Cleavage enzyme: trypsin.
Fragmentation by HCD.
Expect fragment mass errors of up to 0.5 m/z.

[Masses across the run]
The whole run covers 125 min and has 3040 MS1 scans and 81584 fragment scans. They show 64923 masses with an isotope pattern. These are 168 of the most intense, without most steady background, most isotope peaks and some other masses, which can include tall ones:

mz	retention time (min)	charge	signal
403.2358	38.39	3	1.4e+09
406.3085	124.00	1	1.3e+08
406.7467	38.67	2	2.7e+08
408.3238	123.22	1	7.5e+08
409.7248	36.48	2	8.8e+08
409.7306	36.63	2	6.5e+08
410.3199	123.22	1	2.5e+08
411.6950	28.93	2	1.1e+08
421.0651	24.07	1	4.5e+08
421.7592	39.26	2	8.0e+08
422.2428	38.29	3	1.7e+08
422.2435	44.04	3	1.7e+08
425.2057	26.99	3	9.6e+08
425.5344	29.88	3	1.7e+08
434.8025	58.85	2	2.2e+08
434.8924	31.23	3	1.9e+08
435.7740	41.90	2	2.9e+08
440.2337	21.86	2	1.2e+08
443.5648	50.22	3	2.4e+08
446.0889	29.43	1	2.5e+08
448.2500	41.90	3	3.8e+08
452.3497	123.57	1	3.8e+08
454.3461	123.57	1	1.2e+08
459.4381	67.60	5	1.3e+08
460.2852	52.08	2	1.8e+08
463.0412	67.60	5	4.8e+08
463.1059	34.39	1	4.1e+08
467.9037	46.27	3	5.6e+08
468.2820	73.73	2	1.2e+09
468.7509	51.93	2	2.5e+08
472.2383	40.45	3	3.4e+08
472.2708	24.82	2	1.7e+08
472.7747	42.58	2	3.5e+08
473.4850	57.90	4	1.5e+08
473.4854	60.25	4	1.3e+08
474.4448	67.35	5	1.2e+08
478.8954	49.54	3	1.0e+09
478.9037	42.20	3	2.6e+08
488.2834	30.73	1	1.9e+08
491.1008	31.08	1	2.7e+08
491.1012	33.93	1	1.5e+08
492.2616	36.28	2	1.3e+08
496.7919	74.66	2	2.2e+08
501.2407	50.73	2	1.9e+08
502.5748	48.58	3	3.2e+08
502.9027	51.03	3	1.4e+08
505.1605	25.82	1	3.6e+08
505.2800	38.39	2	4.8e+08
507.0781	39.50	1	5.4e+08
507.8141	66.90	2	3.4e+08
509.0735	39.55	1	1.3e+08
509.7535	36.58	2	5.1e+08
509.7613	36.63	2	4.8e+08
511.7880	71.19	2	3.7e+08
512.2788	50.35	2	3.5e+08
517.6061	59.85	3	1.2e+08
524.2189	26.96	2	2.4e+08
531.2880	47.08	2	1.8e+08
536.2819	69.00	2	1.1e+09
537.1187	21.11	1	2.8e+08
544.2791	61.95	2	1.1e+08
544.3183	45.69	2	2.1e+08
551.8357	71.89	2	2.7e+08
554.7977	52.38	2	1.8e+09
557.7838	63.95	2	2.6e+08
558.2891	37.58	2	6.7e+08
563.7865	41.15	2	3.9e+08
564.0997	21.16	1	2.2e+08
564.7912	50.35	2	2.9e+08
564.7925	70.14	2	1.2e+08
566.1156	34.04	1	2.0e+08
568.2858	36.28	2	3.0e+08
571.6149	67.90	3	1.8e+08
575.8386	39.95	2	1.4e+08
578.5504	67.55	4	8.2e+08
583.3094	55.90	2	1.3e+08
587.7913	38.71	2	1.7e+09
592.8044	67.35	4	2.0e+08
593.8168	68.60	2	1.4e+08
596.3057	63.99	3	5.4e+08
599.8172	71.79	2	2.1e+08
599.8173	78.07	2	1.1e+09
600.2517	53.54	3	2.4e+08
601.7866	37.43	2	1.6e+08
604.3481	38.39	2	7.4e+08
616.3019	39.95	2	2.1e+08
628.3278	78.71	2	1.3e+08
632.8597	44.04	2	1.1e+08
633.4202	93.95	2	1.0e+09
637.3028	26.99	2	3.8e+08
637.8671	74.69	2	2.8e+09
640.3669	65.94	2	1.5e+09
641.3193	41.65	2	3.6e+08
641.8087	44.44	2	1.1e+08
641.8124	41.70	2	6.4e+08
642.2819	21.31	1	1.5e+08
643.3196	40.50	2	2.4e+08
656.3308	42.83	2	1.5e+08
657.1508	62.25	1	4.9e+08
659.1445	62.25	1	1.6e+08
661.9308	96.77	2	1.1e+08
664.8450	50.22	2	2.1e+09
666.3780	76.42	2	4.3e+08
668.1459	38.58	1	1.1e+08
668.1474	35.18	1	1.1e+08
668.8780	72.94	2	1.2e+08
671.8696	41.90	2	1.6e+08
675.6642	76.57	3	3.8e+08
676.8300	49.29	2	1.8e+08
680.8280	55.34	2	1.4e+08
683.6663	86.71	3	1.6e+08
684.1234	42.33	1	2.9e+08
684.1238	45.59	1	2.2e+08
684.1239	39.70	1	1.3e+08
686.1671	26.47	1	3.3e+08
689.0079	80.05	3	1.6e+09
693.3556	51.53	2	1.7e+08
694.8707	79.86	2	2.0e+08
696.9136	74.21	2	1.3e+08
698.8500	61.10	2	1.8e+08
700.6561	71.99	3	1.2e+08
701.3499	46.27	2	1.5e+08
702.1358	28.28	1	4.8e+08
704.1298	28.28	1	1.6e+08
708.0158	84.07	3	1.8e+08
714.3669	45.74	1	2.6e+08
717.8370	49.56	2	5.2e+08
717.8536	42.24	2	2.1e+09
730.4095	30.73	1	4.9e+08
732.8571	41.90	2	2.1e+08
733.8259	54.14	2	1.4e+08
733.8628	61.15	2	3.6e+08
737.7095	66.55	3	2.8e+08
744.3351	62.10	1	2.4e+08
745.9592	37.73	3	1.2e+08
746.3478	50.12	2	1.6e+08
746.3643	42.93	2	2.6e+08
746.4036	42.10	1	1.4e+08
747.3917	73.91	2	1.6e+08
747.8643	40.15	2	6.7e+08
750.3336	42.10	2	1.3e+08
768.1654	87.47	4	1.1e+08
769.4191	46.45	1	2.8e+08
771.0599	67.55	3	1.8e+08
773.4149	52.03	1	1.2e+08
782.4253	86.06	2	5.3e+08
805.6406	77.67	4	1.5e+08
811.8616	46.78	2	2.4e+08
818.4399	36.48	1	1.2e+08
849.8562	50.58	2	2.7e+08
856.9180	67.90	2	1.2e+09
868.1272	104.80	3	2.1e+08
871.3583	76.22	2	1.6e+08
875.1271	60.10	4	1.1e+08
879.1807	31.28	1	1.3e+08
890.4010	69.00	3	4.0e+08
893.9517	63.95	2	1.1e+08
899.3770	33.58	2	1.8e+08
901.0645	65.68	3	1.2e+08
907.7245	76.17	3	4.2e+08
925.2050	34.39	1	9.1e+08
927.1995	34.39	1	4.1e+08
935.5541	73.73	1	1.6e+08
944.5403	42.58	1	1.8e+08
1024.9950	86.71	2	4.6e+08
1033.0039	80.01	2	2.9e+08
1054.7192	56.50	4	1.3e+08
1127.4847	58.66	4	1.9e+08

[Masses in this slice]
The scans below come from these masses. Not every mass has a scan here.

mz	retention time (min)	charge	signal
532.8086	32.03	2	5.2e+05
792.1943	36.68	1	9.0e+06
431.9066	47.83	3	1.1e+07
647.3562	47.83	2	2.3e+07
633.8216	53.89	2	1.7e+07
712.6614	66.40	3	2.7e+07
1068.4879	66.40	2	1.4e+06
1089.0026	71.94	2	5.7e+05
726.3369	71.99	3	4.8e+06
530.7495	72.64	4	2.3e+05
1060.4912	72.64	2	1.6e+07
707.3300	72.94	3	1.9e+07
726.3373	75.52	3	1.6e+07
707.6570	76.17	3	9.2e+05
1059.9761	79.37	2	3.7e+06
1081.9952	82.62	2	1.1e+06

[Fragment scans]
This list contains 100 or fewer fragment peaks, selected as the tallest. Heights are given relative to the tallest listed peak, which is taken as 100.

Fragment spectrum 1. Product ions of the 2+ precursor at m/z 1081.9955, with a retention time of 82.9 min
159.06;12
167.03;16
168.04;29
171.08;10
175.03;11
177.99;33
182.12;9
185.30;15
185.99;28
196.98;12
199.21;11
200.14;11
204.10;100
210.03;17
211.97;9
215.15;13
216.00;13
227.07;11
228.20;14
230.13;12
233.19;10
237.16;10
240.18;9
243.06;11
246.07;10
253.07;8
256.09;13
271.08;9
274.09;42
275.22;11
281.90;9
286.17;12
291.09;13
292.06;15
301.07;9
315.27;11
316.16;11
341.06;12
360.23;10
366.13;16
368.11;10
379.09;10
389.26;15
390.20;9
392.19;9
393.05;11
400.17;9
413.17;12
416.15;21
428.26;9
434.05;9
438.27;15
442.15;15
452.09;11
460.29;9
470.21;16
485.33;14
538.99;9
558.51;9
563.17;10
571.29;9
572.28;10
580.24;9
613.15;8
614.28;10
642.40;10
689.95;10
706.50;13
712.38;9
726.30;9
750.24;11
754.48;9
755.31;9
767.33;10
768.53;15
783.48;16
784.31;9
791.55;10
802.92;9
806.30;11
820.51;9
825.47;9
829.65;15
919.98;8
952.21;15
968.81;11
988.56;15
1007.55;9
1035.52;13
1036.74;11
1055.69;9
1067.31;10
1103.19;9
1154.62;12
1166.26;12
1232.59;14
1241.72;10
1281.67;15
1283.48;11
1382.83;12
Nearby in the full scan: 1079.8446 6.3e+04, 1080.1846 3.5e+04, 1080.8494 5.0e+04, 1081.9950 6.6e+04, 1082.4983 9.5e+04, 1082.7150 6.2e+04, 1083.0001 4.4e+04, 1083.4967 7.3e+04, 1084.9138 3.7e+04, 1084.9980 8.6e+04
Ion assignments: b1 204.10, b2-NH3 274.09, y14++ or b6 783.48, y11 1281.67, b3 438.27, y2-H2O 228.20, b2 291.09, b5 712.38, b4-H2O 580.24
Matches:
* (carb)-C(cam)SFC(cam)NAVVMSHGTLYFVK: 0.40

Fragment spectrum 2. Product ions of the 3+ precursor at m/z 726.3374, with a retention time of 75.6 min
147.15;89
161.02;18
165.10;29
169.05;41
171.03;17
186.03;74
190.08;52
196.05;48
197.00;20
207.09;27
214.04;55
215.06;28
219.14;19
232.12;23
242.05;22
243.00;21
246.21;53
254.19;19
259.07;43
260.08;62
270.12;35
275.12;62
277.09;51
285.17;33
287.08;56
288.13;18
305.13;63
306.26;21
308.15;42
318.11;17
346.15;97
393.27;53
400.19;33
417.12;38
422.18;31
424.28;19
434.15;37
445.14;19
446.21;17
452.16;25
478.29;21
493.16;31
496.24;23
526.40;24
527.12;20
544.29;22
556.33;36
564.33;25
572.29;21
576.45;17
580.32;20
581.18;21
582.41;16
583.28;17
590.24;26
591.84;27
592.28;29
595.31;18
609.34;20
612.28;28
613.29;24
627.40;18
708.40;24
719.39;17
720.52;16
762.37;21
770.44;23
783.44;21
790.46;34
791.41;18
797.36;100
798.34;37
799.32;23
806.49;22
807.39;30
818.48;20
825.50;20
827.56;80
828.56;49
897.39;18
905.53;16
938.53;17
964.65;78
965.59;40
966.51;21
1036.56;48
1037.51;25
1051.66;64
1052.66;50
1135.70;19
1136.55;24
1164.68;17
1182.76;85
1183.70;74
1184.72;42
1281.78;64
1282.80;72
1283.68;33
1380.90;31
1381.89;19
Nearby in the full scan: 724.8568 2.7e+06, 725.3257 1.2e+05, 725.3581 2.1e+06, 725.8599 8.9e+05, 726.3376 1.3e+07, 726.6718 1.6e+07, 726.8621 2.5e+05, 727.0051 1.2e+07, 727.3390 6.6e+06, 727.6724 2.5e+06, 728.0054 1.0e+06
Ion assignments: b6 797.36, y1 147.15, y10 1182.76, y7 827.56, y8 964.65, y10 M+1 1183.70, y9 1051.66, y11 1281.78, b2 305.13, y3 393.27, y2 246.21, a1 190.08, a2 277.09, y9 M+1 1052.66, y7 M+1 828.56, y8 M+1 965.59, b6 M+1 798.34, y4 556.33, y12 1380.90, b4 612.28, y10++ 591.84, b3 452.16, y9++ 526.40, b5-H2O 708.40, y6 770.44, y14++ 783.44, y12 M+1 1381.89, a3 424.28, y10-H2O 1164.68
Matches:
* (cam)-C(cam)SFC(cam)NAVVMSHGTLYFVK: 0.75

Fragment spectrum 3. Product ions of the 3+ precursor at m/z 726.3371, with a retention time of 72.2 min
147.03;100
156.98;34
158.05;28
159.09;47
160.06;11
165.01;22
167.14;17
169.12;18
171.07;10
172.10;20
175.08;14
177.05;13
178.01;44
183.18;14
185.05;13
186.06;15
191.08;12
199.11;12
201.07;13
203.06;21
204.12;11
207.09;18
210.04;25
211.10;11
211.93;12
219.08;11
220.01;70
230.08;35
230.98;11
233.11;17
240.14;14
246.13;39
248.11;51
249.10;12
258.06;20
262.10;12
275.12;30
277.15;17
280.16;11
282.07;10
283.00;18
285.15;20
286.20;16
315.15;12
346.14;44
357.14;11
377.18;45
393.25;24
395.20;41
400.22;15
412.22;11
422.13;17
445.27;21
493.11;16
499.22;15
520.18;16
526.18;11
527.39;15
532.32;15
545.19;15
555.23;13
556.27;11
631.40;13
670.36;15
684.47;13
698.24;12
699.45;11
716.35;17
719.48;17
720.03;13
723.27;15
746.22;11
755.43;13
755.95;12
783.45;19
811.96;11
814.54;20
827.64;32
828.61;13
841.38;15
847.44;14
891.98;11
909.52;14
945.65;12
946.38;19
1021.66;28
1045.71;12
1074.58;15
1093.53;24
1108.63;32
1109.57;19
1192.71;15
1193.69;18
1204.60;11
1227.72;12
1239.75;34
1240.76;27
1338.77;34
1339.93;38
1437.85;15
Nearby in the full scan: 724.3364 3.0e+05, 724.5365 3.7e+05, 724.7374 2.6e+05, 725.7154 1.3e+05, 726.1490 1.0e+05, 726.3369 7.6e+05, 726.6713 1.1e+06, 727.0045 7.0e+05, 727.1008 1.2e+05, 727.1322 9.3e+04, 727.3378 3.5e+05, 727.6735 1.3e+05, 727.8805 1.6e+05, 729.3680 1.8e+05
Ion assignments: y1 147.03, a2 220.01, b2 248.11, b3-H2O 377.18, b3 395.20, y2 246.13, b2-H2O 230.08, y10 1239.75, y11 1338.77, y9 1108.63, y7 827.64, y8 1021.66, y10 M+1 1240.76, y3 393.25, y9 M+1 1109.57, y12++ 719.48, y12 1437.85, b6-NH3 723.27, y7 M+1 828.61, b4 555.23, y15++ 891.98
Matches:
* C(cam)SFC(cam)NAVVMSH(cam)GTLYFVK: 0.70

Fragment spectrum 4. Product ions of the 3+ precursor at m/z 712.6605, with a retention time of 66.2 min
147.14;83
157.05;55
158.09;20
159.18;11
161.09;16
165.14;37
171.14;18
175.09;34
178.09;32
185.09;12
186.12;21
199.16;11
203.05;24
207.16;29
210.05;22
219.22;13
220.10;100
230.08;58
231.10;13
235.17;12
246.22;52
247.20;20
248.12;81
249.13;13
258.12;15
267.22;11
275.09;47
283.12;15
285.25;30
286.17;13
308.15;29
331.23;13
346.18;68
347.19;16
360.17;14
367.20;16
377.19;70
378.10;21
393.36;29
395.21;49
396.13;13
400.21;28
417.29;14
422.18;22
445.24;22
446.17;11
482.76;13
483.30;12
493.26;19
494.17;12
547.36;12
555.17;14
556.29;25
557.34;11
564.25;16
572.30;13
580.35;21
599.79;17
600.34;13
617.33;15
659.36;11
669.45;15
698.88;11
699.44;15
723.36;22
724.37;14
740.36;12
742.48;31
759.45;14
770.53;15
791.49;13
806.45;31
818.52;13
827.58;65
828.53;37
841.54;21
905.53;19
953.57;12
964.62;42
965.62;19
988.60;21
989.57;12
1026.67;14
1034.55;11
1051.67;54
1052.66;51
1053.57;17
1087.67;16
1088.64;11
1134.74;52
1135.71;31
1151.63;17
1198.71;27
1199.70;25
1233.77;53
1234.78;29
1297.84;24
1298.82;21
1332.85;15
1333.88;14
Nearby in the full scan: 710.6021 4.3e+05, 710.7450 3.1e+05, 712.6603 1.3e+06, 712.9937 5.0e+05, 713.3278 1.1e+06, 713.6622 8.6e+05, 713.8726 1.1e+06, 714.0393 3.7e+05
Ion assignments: a2 220.10, y1 147.14, b2 248.12, b3-H2O 377.19, y7 827.58, b2-H2O 230.08, y9 1051.67, y2 246.22, b3 395.21, y8 964.62, y7 M+1 828.53, y3 393.36, y10 1198.71, y10 M+1 1199.70, y4 556.29, y11 1297.84, y17++ 988.60, y11 M+1 1298.82, b3-H2O M+1 378.10, y8 M+1 965.62, y10++ 599.79, a3 367.20, y5 669.45, y6 770.53, b4 555.17, b3 M+1 396.13, b6 740.36, y12++ 698.88, y4 M+1 557.34
Matches:
* C(cam)SFC(cam)NAVVM(ox)SHGTLYFVK: 0.99

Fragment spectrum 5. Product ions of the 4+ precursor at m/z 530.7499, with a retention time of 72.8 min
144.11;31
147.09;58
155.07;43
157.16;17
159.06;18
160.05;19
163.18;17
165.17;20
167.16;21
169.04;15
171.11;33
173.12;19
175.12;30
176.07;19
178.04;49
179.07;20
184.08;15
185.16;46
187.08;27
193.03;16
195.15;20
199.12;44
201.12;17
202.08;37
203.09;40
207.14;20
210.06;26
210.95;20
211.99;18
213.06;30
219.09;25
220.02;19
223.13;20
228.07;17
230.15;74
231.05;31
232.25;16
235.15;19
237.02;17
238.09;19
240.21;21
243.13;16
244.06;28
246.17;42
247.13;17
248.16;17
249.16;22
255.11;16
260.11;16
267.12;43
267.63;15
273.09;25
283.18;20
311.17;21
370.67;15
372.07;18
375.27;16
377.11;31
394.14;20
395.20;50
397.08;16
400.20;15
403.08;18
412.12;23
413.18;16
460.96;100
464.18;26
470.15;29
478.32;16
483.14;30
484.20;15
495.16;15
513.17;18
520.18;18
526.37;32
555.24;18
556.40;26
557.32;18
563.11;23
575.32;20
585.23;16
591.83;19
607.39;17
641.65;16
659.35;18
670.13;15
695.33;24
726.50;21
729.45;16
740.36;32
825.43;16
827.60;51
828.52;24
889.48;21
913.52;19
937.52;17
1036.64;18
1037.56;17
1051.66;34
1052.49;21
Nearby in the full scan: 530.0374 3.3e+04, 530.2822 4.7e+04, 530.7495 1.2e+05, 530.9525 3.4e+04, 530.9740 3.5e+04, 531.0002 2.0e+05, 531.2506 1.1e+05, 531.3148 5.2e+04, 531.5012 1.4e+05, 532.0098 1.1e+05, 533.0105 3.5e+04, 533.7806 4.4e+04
Relative to scan 4, the neutral mass is about 15.99 Da lighter. The peaks in common include scan 4's b3, b4, b6, y1, y2, y4, y7 and y9. Shifted by that mass, divided by the ion's charge: scan 4's y10++ to 591.83.
Ion assignments: b2-H2O 230.15, y1 147.09, y7 827.60, b3 395.20, y2 246.17, y9 1051.66, b6 740.36, y4 556.40, y7 M+1 828.52, b13++ or y13++ 726.50, y9 M+1 1052.49, y10++ 591.83, b4 555.24, b2 248.16, y11++ 641.65
Matches:
* C(cam)SFC(cam)NAVVMSHGTLYFVK: 0.99

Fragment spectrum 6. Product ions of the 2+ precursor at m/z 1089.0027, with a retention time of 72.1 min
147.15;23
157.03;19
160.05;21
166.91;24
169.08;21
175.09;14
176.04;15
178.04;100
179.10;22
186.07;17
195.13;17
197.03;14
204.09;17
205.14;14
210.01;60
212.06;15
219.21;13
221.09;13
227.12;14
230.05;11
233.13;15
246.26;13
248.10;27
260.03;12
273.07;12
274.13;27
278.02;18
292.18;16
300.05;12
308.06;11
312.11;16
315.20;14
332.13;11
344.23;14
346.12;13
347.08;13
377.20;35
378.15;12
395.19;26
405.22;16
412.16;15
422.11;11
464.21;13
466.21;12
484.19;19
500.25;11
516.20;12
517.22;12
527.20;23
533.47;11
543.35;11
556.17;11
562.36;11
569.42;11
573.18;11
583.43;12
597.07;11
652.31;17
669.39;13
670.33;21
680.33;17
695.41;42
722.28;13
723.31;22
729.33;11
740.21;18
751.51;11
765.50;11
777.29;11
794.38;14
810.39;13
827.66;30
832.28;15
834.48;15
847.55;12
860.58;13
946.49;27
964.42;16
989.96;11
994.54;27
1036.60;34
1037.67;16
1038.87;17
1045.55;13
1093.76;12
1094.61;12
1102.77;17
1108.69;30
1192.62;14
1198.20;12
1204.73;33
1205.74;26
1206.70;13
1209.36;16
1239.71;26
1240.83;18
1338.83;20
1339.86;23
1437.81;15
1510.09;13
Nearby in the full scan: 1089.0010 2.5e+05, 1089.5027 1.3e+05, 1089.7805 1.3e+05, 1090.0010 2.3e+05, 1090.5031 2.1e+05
Ion assignments: b12-H2O++ 695.41, b3-H2O 377.20, y9 1108.69, y7 827.66, b2 248.10, b3 395.19, y10 1239.71, y1 147.15, a4 527.20, b6-NH3 723.31, y11 1338.83, y10 M+1 1240.83, b6 740.21, b5-NH3 652.31, y12 1437.81, b5 or y5 669.39, y2 246.26, b6-H2O 722.28, b3-H2O M+1 378.15, b2-H2O 230.05
Matches:
* C(cam)SFC(cam)NAVVMSH(cam)GTLYFVK: 0.45
* C(cam)SFC(cam)NAVVM(cam)SHGTLYFVK: 0.25
The fragments leave the site open.

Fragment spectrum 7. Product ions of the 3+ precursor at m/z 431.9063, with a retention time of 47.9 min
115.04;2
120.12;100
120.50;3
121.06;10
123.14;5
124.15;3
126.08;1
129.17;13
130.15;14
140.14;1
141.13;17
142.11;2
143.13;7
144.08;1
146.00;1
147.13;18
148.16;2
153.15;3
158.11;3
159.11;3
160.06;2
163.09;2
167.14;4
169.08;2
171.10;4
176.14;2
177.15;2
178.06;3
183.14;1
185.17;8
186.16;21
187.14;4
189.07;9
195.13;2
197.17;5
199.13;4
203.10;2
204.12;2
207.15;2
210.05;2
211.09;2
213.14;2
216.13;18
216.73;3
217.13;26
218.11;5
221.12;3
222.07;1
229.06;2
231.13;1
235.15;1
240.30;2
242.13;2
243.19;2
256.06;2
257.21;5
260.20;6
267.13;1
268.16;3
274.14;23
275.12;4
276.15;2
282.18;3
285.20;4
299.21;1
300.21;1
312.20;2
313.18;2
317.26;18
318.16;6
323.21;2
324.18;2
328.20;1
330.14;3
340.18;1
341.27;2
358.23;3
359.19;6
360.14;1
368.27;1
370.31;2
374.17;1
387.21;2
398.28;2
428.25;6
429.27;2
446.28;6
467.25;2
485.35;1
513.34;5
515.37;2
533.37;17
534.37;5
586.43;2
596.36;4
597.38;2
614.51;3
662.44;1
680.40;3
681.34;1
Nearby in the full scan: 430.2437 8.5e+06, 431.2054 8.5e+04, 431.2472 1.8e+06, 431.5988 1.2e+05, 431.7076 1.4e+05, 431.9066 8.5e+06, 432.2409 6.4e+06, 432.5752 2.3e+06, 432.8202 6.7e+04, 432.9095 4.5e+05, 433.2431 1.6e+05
Ion assignments: imm F 120.12, b1 186.16, y1 147.13, y3 317.26, y5 533.37, y1-NH3 130.15, y1-H2O 129.17, y2 260.20, y4 446.28, y4-H2O 428.25, b4 513.34, y5 M+1 534.37, b2 285.20, b5-H2O 596.36, y6 680.40, a1 158.11, b5 614.51, b2-NH3 268.16, b3 398.28, b5-H2O M+1 597.38, y6 M+1 681.34
Matches:
* (cam)-KVLDTFSEGLK: 0.85

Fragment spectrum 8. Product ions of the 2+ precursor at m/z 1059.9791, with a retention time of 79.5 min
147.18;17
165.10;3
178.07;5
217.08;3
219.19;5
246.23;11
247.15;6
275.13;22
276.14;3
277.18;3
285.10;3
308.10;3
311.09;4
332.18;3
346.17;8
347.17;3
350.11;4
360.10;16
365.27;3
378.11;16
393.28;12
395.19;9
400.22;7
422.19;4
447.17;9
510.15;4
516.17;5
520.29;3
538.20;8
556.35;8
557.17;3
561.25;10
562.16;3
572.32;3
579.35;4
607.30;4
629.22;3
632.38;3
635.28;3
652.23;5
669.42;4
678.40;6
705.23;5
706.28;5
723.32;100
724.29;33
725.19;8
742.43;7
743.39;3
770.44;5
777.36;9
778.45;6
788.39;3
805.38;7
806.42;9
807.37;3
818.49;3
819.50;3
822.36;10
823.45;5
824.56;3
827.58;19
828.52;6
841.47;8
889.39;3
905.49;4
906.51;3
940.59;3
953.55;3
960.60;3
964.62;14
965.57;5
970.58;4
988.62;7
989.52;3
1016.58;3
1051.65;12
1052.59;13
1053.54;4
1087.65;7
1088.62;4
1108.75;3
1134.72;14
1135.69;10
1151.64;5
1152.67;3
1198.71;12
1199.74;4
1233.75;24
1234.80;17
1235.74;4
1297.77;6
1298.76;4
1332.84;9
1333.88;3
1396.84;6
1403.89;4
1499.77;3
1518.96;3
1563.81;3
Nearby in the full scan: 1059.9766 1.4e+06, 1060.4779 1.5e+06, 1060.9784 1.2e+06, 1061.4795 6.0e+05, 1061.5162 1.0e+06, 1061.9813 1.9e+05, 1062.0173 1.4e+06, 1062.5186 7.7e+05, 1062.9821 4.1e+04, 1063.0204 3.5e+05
Ion assignments: b6 723.32, b6 M+1 724.29, y7 827.58, y1 147.18, y8 964.62, y10 1198.71, y9 1051.65, y3 393.28, y2 246.23, b7 822.36, b3 395.19, b4-NH3 538.20, y4 556.35, b7-NH3 805.38, y7 M+1 828.52, y12 1396.84, y11 1297.77, y6 770.44, y8 M+1 965.57, b6-H2O 705.23, b7 M+1 823.45, b5 652.23, y5 669.42, y11 M+1 1298.76, y10 M+1 1199.74, y4 M+1 557.17, b14 1563.81, b5-NH3 635.28
Matches:
* C(cam)SFC(cam)N(-nh3)AVVM(ox)SHGTLYFVK: 0.30

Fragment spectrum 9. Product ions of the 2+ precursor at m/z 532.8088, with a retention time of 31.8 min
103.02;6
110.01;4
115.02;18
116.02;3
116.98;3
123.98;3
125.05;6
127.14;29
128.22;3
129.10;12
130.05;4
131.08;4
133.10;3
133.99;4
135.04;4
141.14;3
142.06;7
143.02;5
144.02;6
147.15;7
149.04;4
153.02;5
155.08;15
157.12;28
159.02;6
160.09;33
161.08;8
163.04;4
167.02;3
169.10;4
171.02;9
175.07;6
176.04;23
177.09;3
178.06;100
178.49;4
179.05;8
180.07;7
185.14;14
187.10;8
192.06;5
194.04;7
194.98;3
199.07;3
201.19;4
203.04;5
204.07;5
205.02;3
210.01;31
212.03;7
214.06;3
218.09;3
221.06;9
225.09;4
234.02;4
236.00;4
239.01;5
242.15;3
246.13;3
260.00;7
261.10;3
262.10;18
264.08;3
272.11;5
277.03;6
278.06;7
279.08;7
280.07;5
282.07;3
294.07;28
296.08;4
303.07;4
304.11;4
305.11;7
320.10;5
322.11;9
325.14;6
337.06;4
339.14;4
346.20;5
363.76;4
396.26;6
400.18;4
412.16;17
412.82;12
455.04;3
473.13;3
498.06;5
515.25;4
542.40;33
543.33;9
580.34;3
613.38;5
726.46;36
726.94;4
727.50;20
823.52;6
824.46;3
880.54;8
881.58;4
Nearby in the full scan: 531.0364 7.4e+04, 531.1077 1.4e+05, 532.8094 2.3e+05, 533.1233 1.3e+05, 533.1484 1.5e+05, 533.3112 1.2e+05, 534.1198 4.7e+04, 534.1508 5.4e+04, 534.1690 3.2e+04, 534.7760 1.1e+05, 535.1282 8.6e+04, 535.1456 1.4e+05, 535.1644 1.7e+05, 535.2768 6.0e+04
Ion assignments: -
Matches: not identified

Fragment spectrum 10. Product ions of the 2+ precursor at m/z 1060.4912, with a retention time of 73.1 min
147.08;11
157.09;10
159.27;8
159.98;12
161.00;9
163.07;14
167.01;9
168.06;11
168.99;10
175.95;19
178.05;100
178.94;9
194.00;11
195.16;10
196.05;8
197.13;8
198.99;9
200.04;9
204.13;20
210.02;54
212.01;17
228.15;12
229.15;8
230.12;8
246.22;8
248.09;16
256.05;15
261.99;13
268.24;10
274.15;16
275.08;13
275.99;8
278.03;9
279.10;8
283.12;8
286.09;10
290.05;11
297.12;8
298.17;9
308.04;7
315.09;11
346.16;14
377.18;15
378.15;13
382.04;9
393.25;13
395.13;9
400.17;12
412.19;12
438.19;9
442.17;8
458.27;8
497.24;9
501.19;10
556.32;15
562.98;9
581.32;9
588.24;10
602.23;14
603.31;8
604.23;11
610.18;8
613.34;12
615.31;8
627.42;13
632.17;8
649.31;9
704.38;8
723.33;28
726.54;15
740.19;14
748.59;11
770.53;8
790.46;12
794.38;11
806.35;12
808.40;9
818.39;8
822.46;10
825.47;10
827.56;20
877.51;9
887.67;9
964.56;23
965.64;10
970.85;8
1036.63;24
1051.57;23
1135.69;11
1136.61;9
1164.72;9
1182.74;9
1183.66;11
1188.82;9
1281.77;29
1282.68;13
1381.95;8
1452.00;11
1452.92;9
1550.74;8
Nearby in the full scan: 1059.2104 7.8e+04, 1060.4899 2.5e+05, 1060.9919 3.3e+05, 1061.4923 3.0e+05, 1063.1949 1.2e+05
The same neutral mass as scan 5, in a different charge state and at about the same time. Recurring here: that scan's b2, b3, b6, y1, y2, y4 and y7.
Ion assignments: y11 1281.77, b6-NH3 723.33, y8 964.56, y7 827.56, b2 248.09, y13++ or b13++ 726.54, b3-H2O 377.18, y4 556.32, b6 740.19, y11 M+1 1282.68, y3 393.25, y2-H2O 228.15, y1 147.08, y8 M+1 965.64, y10 1182.74, b3 395.13, b2-H2O 230.12, y2 246.22, y6 770.53
Matches:
* C(cam)SFC(cam)NAVVMSHGTLYFVK: 0.99

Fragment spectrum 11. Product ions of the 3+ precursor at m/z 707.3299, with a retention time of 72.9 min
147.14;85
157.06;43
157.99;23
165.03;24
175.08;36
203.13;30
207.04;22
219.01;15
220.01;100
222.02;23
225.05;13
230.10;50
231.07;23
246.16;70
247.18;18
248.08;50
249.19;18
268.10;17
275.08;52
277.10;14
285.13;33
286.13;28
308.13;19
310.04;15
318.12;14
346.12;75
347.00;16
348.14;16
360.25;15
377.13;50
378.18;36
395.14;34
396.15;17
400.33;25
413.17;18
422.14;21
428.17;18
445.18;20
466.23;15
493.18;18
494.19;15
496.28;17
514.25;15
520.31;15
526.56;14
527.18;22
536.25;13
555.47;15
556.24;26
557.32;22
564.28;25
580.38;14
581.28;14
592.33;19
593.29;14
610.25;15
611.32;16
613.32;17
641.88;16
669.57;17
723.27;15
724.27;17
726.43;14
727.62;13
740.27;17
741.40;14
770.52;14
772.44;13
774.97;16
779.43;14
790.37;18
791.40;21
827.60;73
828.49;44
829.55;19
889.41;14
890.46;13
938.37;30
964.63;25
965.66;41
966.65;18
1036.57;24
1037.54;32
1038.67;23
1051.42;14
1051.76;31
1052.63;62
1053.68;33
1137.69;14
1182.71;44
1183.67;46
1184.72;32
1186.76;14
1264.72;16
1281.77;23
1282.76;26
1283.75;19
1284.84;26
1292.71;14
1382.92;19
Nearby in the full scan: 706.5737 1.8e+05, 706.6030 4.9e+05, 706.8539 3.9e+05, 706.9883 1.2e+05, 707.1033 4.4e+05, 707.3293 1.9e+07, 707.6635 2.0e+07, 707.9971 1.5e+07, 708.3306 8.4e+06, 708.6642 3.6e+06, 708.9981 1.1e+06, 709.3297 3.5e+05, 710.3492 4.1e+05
The same neutral mass as scan 10, in a different charge state and at about the same time. Shared peaks include scan 10's y1, y2, y4, y6, y7, y8, y10 and y11.
Ion assignments: a2 220.01, y1 147.14, y7 827.60, y2 246.16, b2 248.08, b2-H2O 230.10, b3-H2O 377.13, y7 M+1 828.49, y10 1182.71, b3 395.14, b8 938.37, y4 556.24, y8 964.63, y11 1281.77, a4 527.18, b6 740.27, b6-NH3 723.27, b13++ or y13++ 726.43, y6 770.52
Matches:
* C(cam)SFC(cam)NAVVMSHGTLYFVK: 0.99

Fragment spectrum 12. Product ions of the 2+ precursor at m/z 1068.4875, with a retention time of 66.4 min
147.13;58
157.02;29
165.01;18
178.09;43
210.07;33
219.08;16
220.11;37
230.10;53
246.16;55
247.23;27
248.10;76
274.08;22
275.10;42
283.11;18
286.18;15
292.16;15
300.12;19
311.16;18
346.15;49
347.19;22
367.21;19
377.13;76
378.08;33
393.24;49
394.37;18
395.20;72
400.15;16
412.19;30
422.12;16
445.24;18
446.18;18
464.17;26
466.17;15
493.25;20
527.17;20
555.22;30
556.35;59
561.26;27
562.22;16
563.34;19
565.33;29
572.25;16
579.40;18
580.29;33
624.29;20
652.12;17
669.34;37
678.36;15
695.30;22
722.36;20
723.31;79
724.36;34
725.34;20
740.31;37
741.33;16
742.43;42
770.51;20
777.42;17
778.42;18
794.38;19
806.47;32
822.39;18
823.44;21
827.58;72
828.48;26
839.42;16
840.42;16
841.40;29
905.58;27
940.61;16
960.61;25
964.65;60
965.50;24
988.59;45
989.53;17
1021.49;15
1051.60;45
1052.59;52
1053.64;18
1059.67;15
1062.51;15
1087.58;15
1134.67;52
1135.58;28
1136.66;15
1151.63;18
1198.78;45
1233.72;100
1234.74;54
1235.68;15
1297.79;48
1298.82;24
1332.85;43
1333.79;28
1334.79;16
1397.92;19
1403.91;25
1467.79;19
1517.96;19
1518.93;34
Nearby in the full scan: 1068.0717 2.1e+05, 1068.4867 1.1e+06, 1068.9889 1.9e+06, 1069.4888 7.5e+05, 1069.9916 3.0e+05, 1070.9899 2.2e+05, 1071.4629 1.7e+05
Same neutral mass as scan 4, in a different charge state and at about the same time. Recurring here: that scan's y4, y6, y7, y8, y9, y10, y11 and y17++.
Ion assignments: b6-NH3 723.31, b3-H2O 377.13, b2 248.10, b3 395.20, y7 827.58, y8 964.65, y4 556.35, y1 147.13, y2 246.16, b2-H2O 230.10, y3 393.24, y11 1297.79, y17++ 988.59, y10 1198.78, y9 1051.60, b5 or y5 669.34, b6 740.31, a2 220.11, b6-NH3 M+1 724.36, b4 555.22, y7 M+1 828.48, y11 M+1 1298.82, y8 M+1 965.50, b6-H2O 722.36, y6 770.51, a4 527.17, y13 1467.79, a3 367.21, y3 M+1 394.37, b7-NH3 822.39, b7 839.42, b6 M+1 741.33, precursor-H2O++ 1059.67
Matches:
* C(cam)SFC(cam)NAVVM(ox)SHGTLYFVK: 0.99

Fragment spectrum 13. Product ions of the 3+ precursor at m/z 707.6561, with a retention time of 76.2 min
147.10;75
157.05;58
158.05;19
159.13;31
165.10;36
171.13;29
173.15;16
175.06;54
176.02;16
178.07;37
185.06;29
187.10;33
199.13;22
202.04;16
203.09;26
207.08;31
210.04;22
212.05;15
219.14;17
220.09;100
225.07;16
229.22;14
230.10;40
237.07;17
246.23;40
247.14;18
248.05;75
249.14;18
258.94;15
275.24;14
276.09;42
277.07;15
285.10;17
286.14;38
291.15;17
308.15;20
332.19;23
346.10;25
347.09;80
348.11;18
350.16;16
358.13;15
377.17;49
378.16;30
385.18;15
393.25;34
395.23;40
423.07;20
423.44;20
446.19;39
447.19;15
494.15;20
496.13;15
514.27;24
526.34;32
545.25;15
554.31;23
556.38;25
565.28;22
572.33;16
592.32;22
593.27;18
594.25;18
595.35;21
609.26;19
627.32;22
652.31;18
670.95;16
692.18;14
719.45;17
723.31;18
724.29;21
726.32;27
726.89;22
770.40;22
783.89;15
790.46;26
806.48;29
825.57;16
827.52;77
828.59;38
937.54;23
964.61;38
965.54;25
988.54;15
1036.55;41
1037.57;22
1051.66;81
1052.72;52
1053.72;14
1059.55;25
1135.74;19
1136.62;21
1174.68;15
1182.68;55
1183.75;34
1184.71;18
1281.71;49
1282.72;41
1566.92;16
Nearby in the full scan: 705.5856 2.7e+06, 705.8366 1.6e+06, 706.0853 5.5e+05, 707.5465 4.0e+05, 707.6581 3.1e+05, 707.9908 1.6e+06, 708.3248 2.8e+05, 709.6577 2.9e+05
Relative to scan 5, this peptide measures about 0.98 Da heavier. Recurring here: scan 5's b2, b3, y1, y2, y4, y7 and y9.
Ion assignments: a2 220.09, y9 1051.66, y7 827.52, b2 248.05, y1 147.10, y10 1182.68, y9 M+1 1052.72, b3-H2O 377.17, y11 1281.71, y11 M+1 1282.72, y2 246.23, b3 395.23, b2-H2O 230.10, y7 M+1 828.59, y8 964.61, y10 M+1 1183.75, y3 393.25, y9++ 526.34, y8 M+1 965.54, y4 556.38, y16++ 937.54, y6 770.40, b6-NH3 724.29, b6-H2O 723.31, y14 1566.92, y2-NH3 229.22
Matches:
* C(cam)SFC(cam)N(deam)AVVMSHGTLYFVK: 0.95

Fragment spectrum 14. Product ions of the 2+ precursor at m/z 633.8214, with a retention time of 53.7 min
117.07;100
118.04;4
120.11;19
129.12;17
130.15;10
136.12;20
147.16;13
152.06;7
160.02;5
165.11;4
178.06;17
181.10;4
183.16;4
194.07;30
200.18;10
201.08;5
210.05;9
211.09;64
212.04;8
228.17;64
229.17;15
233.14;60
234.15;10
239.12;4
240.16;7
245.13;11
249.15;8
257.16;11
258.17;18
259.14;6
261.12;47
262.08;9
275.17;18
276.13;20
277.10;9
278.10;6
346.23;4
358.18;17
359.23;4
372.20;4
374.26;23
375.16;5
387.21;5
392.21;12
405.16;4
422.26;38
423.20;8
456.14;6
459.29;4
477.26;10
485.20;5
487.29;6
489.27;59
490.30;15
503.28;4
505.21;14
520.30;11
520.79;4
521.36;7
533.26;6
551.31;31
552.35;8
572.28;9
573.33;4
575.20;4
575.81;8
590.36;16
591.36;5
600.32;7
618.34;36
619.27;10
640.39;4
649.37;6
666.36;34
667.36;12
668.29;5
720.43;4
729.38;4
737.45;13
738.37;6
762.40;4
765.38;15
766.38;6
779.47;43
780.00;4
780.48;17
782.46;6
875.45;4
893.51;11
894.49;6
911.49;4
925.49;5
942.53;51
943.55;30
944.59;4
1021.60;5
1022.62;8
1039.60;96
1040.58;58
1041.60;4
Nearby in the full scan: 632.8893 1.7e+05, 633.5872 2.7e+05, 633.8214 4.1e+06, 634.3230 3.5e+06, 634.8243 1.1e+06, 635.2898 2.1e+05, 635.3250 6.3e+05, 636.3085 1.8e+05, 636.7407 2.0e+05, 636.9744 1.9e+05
Ion assignments: y8 1039.60, b2 228.17, b2-NH3 211.09, y8 M+1 1040.58, y7 942.53, y6 779.47, y3 422.26, y5 666.36, y4 551.31, y7 M+1 943.55, imm Y 136.12, imm F 120.11, y2-NH3 258.17, y2 275.17, y1-H2O 129.12, y1 147.16, y5 M+1 667.36, y8++ 520.30, y2-H2O 257.16, a2 200.18, y3 M+1 423.20, y4 M+1 552.35, y8-NH3 1022.62, y4-H2O 533.26, y5-NH3 649.37, y8-H2O 1021.60, y7-NH3 925.49, y6-NH3 762.40, y3-NH3 405.16
Matches:
* VQPYLDEFQK: 0.99

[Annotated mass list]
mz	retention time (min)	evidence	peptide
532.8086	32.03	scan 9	unassigned
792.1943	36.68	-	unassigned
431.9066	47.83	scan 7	(cam)-KVLDTFSEGLK
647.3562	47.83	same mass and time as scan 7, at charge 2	(cam)-KVLDTFSEGLK
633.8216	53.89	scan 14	VQPYLDEFQK
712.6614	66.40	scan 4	C(cam)SFC(cam)NAVVM(ox)SHGTLYFVK
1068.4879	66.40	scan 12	C(cam)SFC(cam)NAVVM(ox)SHGTLYFVK
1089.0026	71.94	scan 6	C(cam)SFC(cam)NAVVMSH(cam)GTLYFVK (only a guess)
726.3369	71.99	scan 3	C(cam)SFC(cam)NAVVMSH(cam)GTLYFVK (uncertain)
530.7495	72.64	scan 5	C(cam)SFC(cam)NAVVMSHGTLYFVK
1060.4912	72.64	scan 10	C(cam)SFC(cam)NAVVMSHGTLYFVK
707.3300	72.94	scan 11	C(cam)SFC(cam)NAVVMSHGTLYFVK
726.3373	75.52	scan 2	(cam)-C(cam)SFC(cam)NAVVMSHGTLYFVK (uncertain)
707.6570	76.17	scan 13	C(cam)SFC(cam)N(deam)AVVMSHGTLYFVK
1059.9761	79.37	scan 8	C(cam)SFC(cam)N(-nh3)AVVM(ox)SHGTLYFVK (only a guess)
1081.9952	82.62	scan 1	(carb)-C(cam)SFC(cam)NAVVMSHGTLYFVK (only a guess)